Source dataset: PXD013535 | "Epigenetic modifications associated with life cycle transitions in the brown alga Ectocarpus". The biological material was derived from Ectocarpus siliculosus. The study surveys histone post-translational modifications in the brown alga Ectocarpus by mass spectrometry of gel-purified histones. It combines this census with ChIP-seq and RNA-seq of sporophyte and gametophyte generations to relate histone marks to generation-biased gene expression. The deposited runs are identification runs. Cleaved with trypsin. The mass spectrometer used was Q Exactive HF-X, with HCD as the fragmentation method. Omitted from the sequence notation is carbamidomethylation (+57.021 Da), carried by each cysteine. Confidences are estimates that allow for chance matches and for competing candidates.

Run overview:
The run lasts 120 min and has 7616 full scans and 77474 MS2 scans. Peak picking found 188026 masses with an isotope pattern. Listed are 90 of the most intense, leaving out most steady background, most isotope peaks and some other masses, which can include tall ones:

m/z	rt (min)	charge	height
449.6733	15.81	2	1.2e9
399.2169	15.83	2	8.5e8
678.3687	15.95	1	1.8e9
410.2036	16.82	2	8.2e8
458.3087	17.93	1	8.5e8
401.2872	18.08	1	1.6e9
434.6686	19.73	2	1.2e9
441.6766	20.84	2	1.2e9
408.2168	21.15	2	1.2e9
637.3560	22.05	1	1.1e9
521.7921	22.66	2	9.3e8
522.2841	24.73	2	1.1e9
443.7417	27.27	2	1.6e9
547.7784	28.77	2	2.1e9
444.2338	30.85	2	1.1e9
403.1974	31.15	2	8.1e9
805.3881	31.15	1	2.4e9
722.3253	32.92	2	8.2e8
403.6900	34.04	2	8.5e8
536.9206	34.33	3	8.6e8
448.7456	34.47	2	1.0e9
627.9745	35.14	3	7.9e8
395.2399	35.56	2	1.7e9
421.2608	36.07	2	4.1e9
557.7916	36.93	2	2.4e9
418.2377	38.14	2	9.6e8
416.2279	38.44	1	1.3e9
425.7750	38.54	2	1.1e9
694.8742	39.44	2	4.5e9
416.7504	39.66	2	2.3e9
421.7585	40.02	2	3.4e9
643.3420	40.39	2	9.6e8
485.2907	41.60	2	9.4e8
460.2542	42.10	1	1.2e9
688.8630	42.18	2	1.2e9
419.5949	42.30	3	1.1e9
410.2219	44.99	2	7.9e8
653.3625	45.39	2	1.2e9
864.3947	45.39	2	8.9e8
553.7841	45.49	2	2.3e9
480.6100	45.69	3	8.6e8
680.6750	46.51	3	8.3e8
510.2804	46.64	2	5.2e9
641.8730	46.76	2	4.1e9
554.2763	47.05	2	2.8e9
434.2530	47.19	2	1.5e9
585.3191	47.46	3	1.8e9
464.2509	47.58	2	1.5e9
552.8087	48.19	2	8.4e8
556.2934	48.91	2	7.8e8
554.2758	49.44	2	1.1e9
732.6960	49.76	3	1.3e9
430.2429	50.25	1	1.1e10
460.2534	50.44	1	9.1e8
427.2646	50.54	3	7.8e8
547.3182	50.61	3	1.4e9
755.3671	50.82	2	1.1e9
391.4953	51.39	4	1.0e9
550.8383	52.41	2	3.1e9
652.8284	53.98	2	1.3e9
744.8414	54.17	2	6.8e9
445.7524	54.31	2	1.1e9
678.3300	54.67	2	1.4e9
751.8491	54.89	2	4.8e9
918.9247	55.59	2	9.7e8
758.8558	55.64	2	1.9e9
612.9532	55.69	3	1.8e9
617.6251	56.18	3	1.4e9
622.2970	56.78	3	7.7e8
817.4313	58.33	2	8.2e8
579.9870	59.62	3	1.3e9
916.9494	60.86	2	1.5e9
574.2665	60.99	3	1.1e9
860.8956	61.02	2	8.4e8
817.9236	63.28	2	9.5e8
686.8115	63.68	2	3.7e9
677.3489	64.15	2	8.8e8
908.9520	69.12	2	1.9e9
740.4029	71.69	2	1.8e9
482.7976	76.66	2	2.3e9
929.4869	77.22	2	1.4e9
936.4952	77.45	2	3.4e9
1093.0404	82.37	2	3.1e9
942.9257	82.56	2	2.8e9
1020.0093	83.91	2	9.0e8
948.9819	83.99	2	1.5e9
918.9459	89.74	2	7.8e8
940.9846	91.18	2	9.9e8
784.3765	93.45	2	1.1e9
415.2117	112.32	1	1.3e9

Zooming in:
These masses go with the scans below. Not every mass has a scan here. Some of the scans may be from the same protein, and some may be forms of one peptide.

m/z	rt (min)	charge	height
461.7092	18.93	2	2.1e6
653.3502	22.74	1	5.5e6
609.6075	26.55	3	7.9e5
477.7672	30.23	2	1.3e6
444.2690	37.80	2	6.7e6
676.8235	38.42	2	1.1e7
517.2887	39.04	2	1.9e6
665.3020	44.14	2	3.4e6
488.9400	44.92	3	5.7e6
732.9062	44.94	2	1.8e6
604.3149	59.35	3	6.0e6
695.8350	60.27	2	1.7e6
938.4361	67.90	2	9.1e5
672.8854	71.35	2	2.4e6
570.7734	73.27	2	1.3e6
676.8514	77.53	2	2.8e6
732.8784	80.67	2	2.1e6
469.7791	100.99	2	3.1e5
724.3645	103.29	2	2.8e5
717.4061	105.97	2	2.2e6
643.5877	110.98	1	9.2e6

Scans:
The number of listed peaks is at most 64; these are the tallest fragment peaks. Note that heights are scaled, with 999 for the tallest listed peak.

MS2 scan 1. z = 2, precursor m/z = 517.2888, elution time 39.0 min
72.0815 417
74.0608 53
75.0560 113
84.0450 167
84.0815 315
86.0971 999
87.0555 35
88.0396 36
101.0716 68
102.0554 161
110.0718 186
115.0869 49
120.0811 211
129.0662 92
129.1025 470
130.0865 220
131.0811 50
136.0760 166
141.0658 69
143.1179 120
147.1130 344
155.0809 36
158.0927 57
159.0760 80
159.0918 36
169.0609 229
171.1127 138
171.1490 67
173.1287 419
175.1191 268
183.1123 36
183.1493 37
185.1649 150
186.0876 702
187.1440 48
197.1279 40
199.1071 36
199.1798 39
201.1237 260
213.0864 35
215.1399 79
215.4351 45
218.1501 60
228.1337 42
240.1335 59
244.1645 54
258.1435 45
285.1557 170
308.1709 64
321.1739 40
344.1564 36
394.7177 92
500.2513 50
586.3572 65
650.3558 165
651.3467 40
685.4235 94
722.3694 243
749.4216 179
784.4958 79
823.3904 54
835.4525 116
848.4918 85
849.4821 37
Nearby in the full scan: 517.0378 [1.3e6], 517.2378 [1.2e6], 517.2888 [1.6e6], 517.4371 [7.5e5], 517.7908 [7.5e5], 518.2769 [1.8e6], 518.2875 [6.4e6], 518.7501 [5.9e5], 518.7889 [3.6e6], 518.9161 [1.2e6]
Explained peaks: imm V (72.0815), imm Q-NH3 (84.0450), imm K-NH3 (84.0815), imm L/I (86.0971), imm Q (101.0716), y1-H2O+ (129.1025), y1-NH3+ (130.0865), y1+ (147.1130), a2+ (158.0927), b2-NH3+ (169.0609), b2+ (186.0876), b3+ (285.1557), y6-CH4SO+ (586.3572), y6+ (650.3558), y7-CH4SO+ (685.4235), y7+ (749.4216), y8-CH4SO+ (784.4958), y8+ (848.4918)
Call: GQVVGM[Oxidation]LSVK [90%]

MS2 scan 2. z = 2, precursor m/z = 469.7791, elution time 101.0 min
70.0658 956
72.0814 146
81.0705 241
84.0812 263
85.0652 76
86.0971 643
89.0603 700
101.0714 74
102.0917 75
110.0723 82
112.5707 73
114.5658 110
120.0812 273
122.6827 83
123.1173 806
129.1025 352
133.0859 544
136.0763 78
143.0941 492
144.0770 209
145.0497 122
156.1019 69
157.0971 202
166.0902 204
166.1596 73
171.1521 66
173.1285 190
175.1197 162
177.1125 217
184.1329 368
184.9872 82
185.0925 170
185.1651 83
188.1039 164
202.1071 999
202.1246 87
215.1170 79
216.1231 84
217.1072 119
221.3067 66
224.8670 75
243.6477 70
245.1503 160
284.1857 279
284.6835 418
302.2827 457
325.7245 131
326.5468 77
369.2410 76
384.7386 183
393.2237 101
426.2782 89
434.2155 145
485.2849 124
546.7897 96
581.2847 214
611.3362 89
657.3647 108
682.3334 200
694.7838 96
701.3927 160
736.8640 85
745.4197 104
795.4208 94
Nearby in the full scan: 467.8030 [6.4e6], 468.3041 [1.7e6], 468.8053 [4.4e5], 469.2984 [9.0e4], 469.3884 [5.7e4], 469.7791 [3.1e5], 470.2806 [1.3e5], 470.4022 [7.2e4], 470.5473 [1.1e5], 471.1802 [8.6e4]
Explained peaks: none
Call: no confident match

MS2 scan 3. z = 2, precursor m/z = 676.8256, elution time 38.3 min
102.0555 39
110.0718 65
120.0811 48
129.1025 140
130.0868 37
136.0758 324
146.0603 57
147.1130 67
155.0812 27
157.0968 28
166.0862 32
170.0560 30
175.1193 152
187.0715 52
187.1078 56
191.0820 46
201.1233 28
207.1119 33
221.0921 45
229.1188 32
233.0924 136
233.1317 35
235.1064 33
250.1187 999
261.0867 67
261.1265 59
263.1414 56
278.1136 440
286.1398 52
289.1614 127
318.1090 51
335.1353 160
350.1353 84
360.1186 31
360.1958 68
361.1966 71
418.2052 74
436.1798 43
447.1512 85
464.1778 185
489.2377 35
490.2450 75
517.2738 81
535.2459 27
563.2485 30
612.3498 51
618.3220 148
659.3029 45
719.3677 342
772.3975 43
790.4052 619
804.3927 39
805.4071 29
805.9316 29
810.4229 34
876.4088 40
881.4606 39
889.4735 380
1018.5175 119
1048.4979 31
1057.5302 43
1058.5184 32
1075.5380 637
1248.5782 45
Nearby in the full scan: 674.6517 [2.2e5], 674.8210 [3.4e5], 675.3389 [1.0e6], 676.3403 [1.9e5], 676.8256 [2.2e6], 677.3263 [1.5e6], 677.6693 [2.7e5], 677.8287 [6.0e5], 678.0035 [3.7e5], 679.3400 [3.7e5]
Explained peaks: imm E (102.0555), imm Y (136.0758), y1+ (175.1193), internal GE (187.0715), internal TV (201.1233), internal YG (221.0921), internal EV (229.1188), a2+ (250.1187), b2-NH3+ (261.0867), b2+ (278.1136), internal GEV (286.1398), y2+ (289.1614), b3-NH3+ (318.1090), b3+ (335.1353), internal YGE (350.1353), y3+ (418.2052), a4+ (436.1798), b4-NH3+ (447.1512), b4+ (464.1778), y4+ (517.2738), b5+ (563.2485), y5+ (618.3220), y6+ (719.3677), y7-H2O+ (772.3975), y7+ (790.4052), y8+ (889.4735), y9+ (1018.5175), y10-H2O+ (1057.5302), y10-NH3+ (1058.5184), y10+ (1075.5380)
Call: NYGEVATTVENR [99%]

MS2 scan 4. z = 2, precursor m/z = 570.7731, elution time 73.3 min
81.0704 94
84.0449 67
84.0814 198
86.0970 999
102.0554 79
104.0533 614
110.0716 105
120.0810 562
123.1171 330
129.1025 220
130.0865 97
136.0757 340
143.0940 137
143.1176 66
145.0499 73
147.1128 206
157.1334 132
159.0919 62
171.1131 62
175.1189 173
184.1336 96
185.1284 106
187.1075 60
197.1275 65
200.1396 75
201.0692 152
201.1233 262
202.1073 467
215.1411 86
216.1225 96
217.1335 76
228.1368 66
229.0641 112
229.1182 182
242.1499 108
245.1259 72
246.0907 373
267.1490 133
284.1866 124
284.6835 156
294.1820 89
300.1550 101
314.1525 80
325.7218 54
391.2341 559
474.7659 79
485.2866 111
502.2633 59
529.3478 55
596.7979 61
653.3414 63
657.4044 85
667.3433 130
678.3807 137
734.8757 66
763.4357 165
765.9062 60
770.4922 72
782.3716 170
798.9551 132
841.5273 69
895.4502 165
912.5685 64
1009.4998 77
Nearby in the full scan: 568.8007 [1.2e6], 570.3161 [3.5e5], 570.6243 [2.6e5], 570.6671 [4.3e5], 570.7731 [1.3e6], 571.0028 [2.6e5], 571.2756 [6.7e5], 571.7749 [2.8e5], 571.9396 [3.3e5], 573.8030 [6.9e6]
Explained peaks: imm E-H2O (84.0449), imm K-NH3 (84.0814), imm L/I (86.0970), imm E (102.0554), imm M (104.0533), imm F (120.0810), y1-H2O+ (129.1025), y1-NH3+ (130.0865), y1+ (147.1128), internal LD-CO (201.1233), b2-NH3+ (229.0641), internal LD (229.1182), b2+ (246.0907), y2+ (294.1820), y3+ (391.2341), y4-H2O+ (502.2633), y5+ (667.3433), y6+ (782.3716), y7+ (895.4502), y8+ (1009.4998)
Call: MNLDFEPFK [99%]

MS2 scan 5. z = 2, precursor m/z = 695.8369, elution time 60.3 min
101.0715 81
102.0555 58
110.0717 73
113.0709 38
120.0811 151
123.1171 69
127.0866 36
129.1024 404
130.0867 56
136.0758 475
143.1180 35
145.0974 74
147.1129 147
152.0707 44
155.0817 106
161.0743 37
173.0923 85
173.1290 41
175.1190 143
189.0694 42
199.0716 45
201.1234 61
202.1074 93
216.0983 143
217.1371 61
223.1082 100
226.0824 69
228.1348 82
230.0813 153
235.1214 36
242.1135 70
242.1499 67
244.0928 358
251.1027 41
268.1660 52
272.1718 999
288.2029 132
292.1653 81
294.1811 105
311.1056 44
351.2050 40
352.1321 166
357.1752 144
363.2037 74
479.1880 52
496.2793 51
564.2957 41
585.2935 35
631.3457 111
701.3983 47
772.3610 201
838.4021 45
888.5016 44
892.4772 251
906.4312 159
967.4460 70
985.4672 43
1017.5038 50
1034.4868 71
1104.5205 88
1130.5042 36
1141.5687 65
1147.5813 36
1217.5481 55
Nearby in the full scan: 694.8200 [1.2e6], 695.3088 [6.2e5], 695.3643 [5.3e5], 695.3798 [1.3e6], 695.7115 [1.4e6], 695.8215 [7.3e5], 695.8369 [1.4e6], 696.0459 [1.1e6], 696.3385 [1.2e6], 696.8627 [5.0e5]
Explained peaks: imm Q (101.0715), imm E (102.0555), imm F (120.0811), y1+ (175.1190), a2+ (216.0983), b2-H2O+ (226.0824), b2+ (244.0928), y2+ (272.1718), b3+ (357.1752), y8+ (906.4312), y9+ (1034.4868), y10+ (1147.5813)
Call: NELQGSDLFDPR [90%]
Likely also present: YKAPGITVIGVNVPHEDFK/3 at m/z 695.38, with y1+ (147.1129), b2+ (292.1653), y2+ (294.1811), b3+ (363.2037), y6+ (772.3610), y8+ (985.4672), y10+ (1141.5687)

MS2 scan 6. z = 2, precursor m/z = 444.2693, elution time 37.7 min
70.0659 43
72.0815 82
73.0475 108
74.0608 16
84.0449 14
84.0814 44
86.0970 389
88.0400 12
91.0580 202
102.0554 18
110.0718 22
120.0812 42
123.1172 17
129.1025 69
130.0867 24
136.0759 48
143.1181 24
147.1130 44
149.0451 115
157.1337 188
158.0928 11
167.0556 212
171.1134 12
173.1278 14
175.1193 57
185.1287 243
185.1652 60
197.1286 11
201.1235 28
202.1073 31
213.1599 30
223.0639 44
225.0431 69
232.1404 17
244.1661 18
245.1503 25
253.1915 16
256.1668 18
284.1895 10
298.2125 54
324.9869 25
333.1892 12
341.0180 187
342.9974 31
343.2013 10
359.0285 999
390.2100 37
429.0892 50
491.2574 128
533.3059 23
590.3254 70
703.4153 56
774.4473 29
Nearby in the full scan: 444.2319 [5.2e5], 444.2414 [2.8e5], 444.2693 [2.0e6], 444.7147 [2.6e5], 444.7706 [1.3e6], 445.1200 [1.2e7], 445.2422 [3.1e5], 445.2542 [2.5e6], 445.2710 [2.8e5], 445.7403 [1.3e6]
Explained peaks: imm V (72.0815), imm L/I (86.0970), a2+ (157.1337), y1-NH3+ (158.0928), y1+ (175.1193), b2+ (185.1287), b3+ (256.1668), y3+ (333.1892), y7-H2O++ (343.2013), y5+ (533.3059), y7+ (703.4153), y8+ (774.4473)
Call: IAAVSIASR [98%]

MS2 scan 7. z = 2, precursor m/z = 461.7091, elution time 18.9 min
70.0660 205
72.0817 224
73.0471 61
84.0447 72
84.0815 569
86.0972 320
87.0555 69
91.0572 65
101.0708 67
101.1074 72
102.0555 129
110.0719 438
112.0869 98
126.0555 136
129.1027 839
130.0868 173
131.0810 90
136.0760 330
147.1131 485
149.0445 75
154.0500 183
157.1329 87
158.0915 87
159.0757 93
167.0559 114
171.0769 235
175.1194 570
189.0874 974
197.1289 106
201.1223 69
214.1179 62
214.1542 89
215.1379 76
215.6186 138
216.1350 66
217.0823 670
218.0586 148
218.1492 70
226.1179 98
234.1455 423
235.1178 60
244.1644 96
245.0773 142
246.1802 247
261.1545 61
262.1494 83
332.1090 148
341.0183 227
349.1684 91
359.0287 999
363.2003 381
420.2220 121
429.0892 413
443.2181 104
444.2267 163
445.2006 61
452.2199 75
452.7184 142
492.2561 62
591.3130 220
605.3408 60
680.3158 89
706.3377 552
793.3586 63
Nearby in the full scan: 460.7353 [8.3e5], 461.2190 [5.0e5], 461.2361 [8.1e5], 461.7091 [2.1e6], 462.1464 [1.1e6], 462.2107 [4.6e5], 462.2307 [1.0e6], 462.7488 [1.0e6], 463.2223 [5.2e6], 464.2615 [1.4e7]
Explained peaks: imm V (72.0817), imm E-H2O (84.0447), imm E (102.0555), imm R-NH3 (112.0869), y1-NH3+ (158.0915), y1+ (175.1194), a2+ (189.0874), b2+ (217.0823), y2+ (262.1494), b3+ (332.1090), y3+ (363.2003), y5+ (591.3130), y6+ (706.3377)
Call: SEDEVTSR [65%]

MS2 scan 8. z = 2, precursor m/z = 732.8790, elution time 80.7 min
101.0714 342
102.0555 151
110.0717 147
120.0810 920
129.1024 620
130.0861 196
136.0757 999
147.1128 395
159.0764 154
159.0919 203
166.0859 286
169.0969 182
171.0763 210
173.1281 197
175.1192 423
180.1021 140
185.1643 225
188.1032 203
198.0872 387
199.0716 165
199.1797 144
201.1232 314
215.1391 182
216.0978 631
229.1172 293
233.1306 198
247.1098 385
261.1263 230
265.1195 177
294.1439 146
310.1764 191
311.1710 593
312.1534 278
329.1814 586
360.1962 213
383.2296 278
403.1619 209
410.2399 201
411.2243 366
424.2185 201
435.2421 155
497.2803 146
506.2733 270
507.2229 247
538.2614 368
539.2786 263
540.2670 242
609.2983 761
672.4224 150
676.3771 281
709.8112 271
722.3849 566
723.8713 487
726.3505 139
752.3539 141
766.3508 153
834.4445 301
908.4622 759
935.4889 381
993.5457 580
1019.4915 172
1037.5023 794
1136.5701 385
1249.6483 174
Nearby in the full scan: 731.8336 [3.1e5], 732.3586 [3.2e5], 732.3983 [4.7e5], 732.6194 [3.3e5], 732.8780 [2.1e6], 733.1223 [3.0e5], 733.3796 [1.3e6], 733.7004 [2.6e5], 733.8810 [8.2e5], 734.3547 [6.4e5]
Explained peaks: a1+ (101.0714), imm E (102.0555), y1-H2O+ (129.1024), y1-NH3+ (130.0861), imm Y (136.0757), y1+ (147.1128), imm W (159.0919), internal SL-CO (173.1281), a2+ (188.1032), b2-H2O+ (198.0872), b2-NH3+ (199.0716), internal SL (201.1232), b2+ (216.0978), internal VE (229.1172), y2+ (310.1764), b3-H2O+ (311.1710), b3-NH3+ (312.1534), b3+ (329.1814), b4-H2O+ (410.2399), b4-NH3+ (411.2243), y3+ (424.2185), y4+ (538.2614), b5-H2O+ (539.2786), b5-NH3+ (540.2670), y5+ (609.2983), y6+ (722.3849), precursor-H2O++ (723.8713), b6-NH3+ (726.3505), y7+ (908.4622), y8-H2O+ (1019.4915), y8+ (1037.5023), y9+ (1136.5701), y10+ (1249.6483)
Call: QSLVEWIANNYK [99%]

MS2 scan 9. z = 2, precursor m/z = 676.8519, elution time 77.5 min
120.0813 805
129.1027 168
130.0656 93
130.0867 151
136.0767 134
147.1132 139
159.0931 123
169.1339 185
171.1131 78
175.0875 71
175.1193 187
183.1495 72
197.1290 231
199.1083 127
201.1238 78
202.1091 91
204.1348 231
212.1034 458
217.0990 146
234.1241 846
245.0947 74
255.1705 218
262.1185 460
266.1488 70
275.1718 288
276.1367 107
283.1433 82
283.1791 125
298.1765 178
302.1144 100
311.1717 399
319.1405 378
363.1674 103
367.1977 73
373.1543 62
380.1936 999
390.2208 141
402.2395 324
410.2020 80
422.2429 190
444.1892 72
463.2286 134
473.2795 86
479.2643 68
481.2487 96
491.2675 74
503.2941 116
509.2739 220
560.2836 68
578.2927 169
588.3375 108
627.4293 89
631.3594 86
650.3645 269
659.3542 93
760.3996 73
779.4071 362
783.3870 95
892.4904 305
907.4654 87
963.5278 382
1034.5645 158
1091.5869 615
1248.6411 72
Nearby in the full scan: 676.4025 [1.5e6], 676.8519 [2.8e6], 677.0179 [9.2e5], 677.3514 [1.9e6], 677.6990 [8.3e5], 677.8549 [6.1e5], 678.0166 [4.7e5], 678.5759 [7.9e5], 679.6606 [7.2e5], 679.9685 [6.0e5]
Explained peaks: imm F (120.0813), y1+ (175.1193), a2+ (234.1241), b2-NH3+ (245.0947), b2+ (262.1185), internal FGA (276.1367), b3-NH3+ (302.1144), b3+ (319.1405), b4-NH3+ (373.1543), b5-NH3+ (444.1892), y4+ (503.2941), y9-NH3++ (509.2739), y5+ (650.3645), y6+ (779.4071), y7+ (892.4904), y8+ (963.5278), y9+ (1034.5645), y10+ (1091.5869)
Call: NFGAALEFITNR [99%]

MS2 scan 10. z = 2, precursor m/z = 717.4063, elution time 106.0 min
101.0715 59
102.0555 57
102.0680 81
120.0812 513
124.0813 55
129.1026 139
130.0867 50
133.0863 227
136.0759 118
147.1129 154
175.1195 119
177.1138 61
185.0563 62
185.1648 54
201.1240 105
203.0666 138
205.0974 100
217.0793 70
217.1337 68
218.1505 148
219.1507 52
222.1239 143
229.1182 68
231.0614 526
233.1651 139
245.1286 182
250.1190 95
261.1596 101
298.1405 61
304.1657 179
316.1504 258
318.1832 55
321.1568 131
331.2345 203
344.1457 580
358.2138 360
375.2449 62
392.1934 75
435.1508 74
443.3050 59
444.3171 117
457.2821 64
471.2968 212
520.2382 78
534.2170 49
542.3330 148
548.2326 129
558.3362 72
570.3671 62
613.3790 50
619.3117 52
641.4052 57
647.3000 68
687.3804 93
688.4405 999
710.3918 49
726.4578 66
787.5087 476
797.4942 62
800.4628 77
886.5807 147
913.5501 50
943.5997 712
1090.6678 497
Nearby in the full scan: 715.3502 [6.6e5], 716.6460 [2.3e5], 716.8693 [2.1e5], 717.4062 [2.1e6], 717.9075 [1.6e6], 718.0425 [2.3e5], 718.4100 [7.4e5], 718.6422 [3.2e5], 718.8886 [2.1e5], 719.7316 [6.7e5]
Explained peaks: imm F (120.0812), y1-H2O+ (129.1026), y1-NH3+ (130.0867), y1+ (147.1129), y2-NH3+ (201.1240), a2+ (203.0666), internal FG (205.0974), internal PF-CO (217.1337), y2+ (218.1505), internal DI (229.1182), b2+ (231.0614), internal IF-CO (233.1651), internal PF (245.1286), internal IF (261.1596), internal FGV (304.1657), a3+ (316.1504), internal IFG (318.1832), y3+ (331.2345), b3+ (344.1457), internal PFL (358.2138), y4+ (444.3171), internal VPFL (457.2821), internal PFLL (471.2968), a5+ (520.2382), internal PFLLA (542.3330), b5+ (548.2326), a6+ (619.3117), b6+ (647.3000), y6+ (688.4405), y7+ (787.5087), y8+ (886.5807), y9+ (943.5997), y10+ (1090.6678)
Call: DDIFGVVPFLLAK [99%]

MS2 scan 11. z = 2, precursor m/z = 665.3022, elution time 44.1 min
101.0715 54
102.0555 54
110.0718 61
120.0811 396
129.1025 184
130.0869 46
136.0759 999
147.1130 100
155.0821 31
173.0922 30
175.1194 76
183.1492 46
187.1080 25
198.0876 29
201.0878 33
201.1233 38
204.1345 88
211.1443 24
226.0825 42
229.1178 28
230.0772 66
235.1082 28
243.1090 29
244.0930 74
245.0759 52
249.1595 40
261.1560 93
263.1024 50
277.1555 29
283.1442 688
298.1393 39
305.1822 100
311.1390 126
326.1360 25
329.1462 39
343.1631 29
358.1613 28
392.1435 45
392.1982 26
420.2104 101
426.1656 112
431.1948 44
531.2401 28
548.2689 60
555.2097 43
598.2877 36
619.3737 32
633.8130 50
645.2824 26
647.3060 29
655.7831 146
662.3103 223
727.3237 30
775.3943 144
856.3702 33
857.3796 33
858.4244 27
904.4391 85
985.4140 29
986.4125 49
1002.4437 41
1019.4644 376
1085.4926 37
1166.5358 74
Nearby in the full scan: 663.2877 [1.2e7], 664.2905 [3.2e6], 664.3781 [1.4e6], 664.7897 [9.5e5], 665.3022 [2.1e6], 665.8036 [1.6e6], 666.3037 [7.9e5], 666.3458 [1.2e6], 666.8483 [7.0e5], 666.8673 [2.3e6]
Explained peaks: imm Q (101.0715), imm E (102.0555), imm F (120.0811), y1-H2O+ (129.1025), y1-NH3+ (130.0869), imm Y (136.0759), y1+ (147.1130), y2-NH3+ (187.1080), y2+ (204.1345), internal FD-CO (235.1082), internal NQ (243.1090), internal QD (244.0930), internal DE (245.0759), internal FD (263.1024), a2+ (283.1442), y3+ (305.1822), b2+ (311.1390), internal DEI (358.1613), internal FDE (392.1435), y4+ (420.2104), b3+ (426.1656), y5-NH3+ (531.2401), y5+ (548.2689), b4+ (555.2097), y6-NH3+ (645.2824), y6+ (662.3103), y7+ (775.3943), y8+ (904.4391), y9-NH3+ (1002.4437), y9+ (1019.4644), y10+ (1166.5358)
Call: YFDEINQDTGK [99%]

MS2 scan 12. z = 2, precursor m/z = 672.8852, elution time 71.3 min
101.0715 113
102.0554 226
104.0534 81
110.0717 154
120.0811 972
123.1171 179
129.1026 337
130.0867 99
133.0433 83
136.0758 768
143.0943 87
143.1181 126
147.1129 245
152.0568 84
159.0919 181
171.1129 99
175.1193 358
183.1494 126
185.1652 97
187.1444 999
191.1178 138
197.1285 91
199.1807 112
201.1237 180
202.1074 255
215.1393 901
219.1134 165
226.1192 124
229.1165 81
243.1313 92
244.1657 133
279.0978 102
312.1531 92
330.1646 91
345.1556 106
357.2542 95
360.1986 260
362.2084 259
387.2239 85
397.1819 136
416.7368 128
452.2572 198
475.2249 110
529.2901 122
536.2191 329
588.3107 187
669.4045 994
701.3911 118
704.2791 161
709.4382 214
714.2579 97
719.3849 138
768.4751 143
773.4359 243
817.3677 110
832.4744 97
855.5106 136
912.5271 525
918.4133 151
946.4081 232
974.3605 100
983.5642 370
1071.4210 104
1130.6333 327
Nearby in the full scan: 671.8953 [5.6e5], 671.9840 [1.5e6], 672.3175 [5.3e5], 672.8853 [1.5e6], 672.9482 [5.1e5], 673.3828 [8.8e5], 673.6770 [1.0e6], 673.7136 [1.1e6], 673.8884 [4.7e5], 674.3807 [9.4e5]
Explained peaks: imm F (120.0811), internal IG-CO (143.1181), internal IG (171.1129), y1+ (175.1193), a2+ (187.1444), internal FA-CO (191.1178), b2-H2O+ (197.1285), b2+ (215.1393), internal FA (219.1134), b3+ (362.2084), y6+ (669.4045), y7+ (768.4751), y8+ (855.5106), y9+ (912.5271), y10+ (983.5642), y11+ (1130.6333)
Call: TLFAGSVPIGLNR [99%]
Likely also present: YDGTVEVDGM[Oxidation]DLILDGQR/3 at m/z 671.31, with b2+ (279.0978), y3+ (360.1986), y4+ (475.2249), y5+ (588.3107), y6+ (701.3911)

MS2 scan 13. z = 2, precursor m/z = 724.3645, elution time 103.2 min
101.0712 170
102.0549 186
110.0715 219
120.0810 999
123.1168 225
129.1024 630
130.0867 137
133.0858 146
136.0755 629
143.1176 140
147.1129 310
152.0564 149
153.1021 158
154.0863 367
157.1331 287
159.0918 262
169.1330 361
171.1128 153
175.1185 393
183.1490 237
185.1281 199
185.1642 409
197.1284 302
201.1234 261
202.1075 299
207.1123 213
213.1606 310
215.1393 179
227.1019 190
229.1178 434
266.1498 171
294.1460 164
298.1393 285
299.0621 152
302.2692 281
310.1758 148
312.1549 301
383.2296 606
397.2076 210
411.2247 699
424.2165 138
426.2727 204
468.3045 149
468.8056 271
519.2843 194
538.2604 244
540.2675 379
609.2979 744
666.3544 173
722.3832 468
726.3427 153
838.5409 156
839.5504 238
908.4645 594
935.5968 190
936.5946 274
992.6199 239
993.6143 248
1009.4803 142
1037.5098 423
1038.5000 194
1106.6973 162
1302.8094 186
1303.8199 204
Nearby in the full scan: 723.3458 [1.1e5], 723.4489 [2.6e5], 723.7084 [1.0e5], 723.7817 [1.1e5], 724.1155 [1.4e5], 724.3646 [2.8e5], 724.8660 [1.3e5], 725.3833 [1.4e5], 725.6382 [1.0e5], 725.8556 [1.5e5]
Compared with scan 8, the neutral mass is about 17.03 Da lighter. Recurring here: scan 8's y1+, y2+, y3+, y4+, y5+, y6+, y7+ and y8+. Shifted by that mass: scan 8's b3+ to 312.1549.
Explained peaks: imm Q (101.0712), imm E (102.0549), y1-H2O+ (129.1024), y1-NH3+ (130.0867), imm Y (136.0755), y1+ (147.1129), imm W (159.0918), b3-H2O+ (294.1460), y2+ (310.1758), b3+ (312.1549), a4+ (383.2296), b4+ (411.2247), y3+ (424.2165), y4+ (538.2604), b5+ (540.2675), y5+ (609.2979), y6+ (722.3832), b6+ (726.3427), y7+ (908.4645), y8+ (1037.5098)
Call: [Gln->pyro-Glu]-QSLVEWIANNYK [99%]

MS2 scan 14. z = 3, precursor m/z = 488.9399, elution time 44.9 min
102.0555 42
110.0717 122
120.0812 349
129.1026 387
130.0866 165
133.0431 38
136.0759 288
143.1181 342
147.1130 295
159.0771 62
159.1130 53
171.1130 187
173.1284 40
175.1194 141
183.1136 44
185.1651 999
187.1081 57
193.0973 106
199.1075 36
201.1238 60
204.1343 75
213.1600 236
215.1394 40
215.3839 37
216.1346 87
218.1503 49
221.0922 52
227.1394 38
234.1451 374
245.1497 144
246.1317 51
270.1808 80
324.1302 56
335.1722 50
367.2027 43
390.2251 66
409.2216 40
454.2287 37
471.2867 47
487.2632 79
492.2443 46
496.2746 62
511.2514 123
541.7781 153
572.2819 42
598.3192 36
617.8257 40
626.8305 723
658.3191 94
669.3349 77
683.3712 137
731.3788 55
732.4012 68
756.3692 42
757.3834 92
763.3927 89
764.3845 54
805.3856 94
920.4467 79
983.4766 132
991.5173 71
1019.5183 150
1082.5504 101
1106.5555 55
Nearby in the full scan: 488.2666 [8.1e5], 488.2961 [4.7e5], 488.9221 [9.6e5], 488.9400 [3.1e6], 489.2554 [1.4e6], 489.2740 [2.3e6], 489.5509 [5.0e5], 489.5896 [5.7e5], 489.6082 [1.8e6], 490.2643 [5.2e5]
Explained peaks: imm E (102.0555), y1-H2O+ (129.1026), y1-NH3+ (130.0866), imm Y (136.0759), internal IG-CO (143.1181), y1+ (147.1130), internal VS-CO (159.1130), internal IG (171.1130), a2+ (185.1651), internal VS (187.1081), b2+ (213.1600), y2-H2O+ (216.1346), y2+ (234.1451), b3+ (270.1808), y8++ (492.2443), y4+ (496.2746), y9++ (541.7781), y10++ (598.3192), y11-H2O++ (617.8257), y11++ (626.8305), y12++ (683.3712), y8+ (983.4766), y9+ (1082.5504)
Call: VIGIVSERDYVSK [99%]
Likely also present: ADHLKEIFGSYGK/3 at m/z 488.92, with y2+ (204.1343), b3+ (324.1302), y4+ (454.2287), y5+ (511.2514), y6+ (658.3191)

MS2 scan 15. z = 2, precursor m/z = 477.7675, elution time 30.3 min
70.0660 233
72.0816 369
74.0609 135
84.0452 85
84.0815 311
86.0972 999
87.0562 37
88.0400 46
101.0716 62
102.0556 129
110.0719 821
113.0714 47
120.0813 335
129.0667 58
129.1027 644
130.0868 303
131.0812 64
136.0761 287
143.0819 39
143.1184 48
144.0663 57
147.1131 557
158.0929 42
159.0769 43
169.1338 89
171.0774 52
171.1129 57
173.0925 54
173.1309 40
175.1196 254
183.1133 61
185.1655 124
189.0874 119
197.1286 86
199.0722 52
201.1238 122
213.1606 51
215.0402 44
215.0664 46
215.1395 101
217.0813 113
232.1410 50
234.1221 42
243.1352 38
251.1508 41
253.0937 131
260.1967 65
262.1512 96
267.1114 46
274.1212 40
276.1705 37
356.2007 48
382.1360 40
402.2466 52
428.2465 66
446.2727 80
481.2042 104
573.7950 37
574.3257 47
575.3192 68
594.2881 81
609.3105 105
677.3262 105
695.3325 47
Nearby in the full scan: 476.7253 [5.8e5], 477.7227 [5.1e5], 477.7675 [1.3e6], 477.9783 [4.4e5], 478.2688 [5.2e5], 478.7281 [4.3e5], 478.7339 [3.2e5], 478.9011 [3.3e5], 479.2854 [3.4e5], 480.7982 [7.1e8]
Explained peaks: imm V (72.0816), imm T (74.0609), imm E-H2O (84.0452), imm K-NH3 (84.0815), imm L/I (86.0972), imm D (88.0400), imm E (102.0556), imm H (110.0719), y1-H2O+ (129.1027), y1-NH3+ (130.0868), y1+ (147.1131), internal VI-CO (185.1655), internal IT-H2O (197.1286), internal VI (213.1606), internal IT (215.1395), b2+ (253.0937), y2+ (260.1967), b3+ (382.1360), b4+ (481.2042), b5+ (594.2881), b6-H2O+ (677.3262), b6+ (695.3325)
Call: HDEVITIK [99%]

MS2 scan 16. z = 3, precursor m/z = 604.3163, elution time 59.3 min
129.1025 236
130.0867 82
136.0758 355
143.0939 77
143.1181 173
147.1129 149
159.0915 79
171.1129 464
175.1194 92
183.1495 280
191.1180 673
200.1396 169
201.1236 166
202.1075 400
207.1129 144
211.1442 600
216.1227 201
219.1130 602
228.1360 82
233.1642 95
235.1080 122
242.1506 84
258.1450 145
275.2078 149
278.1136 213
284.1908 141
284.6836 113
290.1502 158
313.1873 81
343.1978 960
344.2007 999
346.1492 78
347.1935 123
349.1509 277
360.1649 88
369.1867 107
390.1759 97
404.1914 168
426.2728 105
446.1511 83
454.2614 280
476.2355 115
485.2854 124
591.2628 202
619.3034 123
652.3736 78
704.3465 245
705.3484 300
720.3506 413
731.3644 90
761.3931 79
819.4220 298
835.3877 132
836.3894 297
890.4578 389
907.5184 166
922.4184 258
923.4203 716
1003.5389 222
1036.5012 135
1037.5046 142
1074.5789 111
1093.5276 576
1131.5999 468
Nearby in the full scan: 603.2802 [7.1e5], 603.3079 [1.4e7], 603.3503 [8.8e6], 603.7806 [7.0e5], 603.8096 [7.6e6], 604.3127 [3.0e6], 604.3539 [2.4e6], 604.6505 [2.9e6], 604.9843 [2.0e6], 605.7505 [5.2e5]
Explained peaks: y1-H2O+ (129.1025), y1-NH3+ (130.0867), imm Y (136.0758), y1+ (147.1129), a2+ (191.1180), b2+ (219.1130), internal IGA (242.1506), y2+ (275.2078), b3+ (290.1502), internal GALA (313.1873), internal AYN (349.1509), internal TNDD (446.1511), y5+ (619.3034), y6+ (720.3506), y14++ (761.3931), y7+ (819.4220), y8+ (890.4578), y9+ (1003.5389), y10+ (1074.5789), y11+ (1131.5999)
Call: FAAYNIGALAVTNDDKK [99%]
Likely also present: IGLSMIDEAEK/2 at m/z 603.31, with b2+ (171.1129), y3+ (347.1935), y4+ (476.2355), y5+ (591.2628), y6+ (704.3465), y7+ (835.3877), y8+ (922.4184)

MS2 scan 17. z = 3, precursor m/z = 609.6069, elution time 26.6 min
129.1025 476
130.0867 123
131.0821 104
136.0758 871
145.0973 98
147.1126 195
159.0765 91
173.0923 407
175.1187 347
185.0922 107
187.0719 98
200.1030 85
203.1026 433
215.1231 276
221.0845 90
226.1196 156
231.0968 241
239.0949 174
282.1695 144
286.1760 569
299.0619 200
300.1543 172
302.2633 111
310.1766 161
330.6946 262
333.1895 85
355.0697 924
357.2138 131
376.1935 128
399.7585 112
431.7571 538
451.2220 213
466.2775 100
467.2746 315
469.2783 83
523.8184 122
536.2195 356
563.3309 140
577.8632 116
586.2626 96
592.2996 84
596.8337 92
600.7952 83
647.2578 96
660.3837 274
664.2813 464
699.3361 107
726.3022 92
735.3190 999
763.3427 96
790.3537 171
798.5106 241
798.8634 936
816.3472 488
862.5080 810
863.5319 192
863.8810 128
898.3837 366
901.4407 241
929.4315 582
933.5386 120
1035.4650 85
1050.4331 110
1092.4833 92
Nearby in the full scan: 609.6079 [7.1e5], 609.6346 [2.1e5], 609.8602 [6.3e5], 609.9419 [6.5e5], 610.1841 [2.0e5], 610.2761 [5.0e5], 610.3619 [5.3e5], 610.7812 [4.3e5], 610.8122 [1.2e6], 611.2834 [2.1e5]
Explained peaks: imm Y (136.0758), y1+ (175.1187), internal AQ (200.1030), a2+ (203.1026), b2+ (231.0968), y3+ (376.1935), y4+ (536.2195), y5-NH3+ (647.2578), y5+ (664.2813), y6+ (735.3190), y12++ (763.3427), y13-NH3++ (790.3537), y13++ (798.8634), b7+ (816.3472), y7+ (898.3837), a8+ (901.4407), b8+ (929.4315)
Call: TEAERDNLYAQCNSR [99%]

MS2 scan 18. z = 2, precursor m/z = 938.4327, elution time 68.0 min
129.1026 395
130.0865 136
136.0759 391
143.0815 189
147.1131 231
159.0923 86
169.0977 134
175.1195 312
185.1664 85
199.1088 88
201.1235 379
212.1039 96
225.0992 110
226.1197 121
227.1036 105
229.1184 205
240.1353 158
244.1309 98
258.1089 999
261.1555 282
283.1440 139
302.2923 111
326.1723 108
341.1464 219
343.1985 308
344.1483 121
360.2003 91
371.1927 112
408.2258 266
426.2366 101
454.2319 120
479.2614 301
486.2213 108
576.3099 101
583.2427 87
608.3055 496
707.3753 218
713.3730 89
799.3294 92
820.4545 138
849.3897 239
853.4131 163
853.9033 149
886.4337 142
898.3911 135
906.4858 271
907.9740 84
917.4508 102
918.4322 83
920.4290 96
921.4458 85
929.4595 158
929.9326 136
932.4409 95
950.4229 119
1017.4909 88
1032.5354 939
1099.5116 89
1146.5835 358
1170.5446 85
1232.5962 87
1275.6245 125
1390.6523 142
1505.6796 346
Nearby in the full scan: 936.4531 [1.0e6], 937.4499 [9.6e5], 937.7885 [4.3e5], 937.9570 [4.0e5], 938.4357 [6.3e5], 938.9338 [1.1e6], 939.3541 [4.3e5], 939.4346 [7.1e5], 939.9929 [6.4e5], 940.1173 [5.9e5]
Explained peaks: y1-H2O+ (129.1026), y1-NH3+ (130.0865), b2+ (143.0815), y1+ (147.1131), internal DI-CO (201.1235), internal NP (212.1039), internal DI (229.1184), y2-NH3+ (244.1309), b3+ (258.1089), y2+ (261.1555), internal PDL (326.1723), internal ENP (341.1464), a4+ (343.1985), internal DID (344.1483), b4+ (371.1927), y3+ (408.2258), y4+ (479.2614), b5+ (486.2213), b6-H2O+ (583.2427), y5+ (608.3055), y6+ (707.3753), y7+ (820.4545), precursor-NH3++ (929.9326), y9+ (1032.5354), y10+ (1146.5835), y11+ (1275.6245), y12+ (1390.6523), y13+ (1505.6796)
Call: AADIDDENPDLVEAFNK [99%]

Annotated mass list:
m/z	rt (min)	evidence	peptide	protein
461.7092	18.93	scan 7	SEDEVTSR (uncertain)	Cyclic nucleotide-binding domain-containing protein (D8LM64), if the peptide is right
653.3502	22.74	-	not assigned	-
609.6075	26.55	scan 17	TEAERDNLYAQCNSR	Cyclic nucleotide-binding domain-containing protein (D8LM64)
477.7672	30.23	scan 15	HDEVITIK	Cyclic nucleotide-binding domain-containing protein (D8LM64)
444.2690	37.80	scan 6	IAAVSIASR	Cyclic nucleotide-binding domain-containing protein (D8LM64)
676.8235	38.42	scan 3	NYGEVATTVENR	CBS domain-containing protein (D7G770)
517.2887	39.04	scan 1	GQVVGM[Oxidation]LSVK	CBS domain-containing protein (D7G770)
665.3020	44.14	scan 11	YFDEINQDTGK	eRF1
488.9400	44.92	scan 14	VIGIVSERDYVSK	CBS domain-containing protein (D7G770)
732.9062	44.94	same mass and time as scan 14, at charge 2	VIGIVSERDYVSK	CBS domain-containing protein (D7G770)
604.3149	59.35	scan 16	FAAYNIGALAVTNDDKK	CBS domain-containing protein (D7G770)
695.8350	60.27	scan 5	NELQGSDLFDPR	eRF1
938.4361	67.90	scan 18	AADIDDENPDLVEAFNK	Cyclic nucleotide-binding domain-containing protein (D8LM64)
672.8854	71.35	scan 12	TLFAGSVPIGLNR	Cyclic nucleotide-binding domain-containing protein (D8LM64)
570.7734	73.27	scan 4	MNLDFEPFK	eRF1
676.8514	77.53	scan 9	NFGAALEFITNR	eRF1
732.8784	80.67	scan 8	QSLVEWIANNYK	eRF1
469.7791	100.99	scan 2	not assigned	-
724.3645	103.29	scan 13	[Gln->pyro-Glu]-QSLVEWIANNYK	eRF1
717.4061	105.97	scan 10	DDIFGVVPFLLAK	Cyclic nucleotide-binding domain-containing protein (D8LM64)
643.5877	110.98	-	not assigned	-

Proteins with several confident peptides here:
- Scans 1, 3, 14 and 16: 4 peptides of CBS domain-containing protein (Esi_0008_0234, D7G770). These scans cover residues 43-54, 86-115 and 170-179 of its 210 residues.
- Scans 4, 5, 8, 9, 11 and 13: 5 peptides of Eukaryotic peptide chain release factor subunit 1 (eRF1, D7FIB3). These scans cover residues 114-122, 238-249, 294-304 and 376-399 of its 441 residues.
- Scans 6, 10, 12, 15, 17 and 18: 6 peptides of Cyclic nucleotide-binding domain-containing protein (Esi_0388_0005, D8LM64). These scans cover residues 446-462, 654-666, 853-860, 885-899, 952-964 and 1042-1050 of its 1061 residues. Scan 7 may belong here too.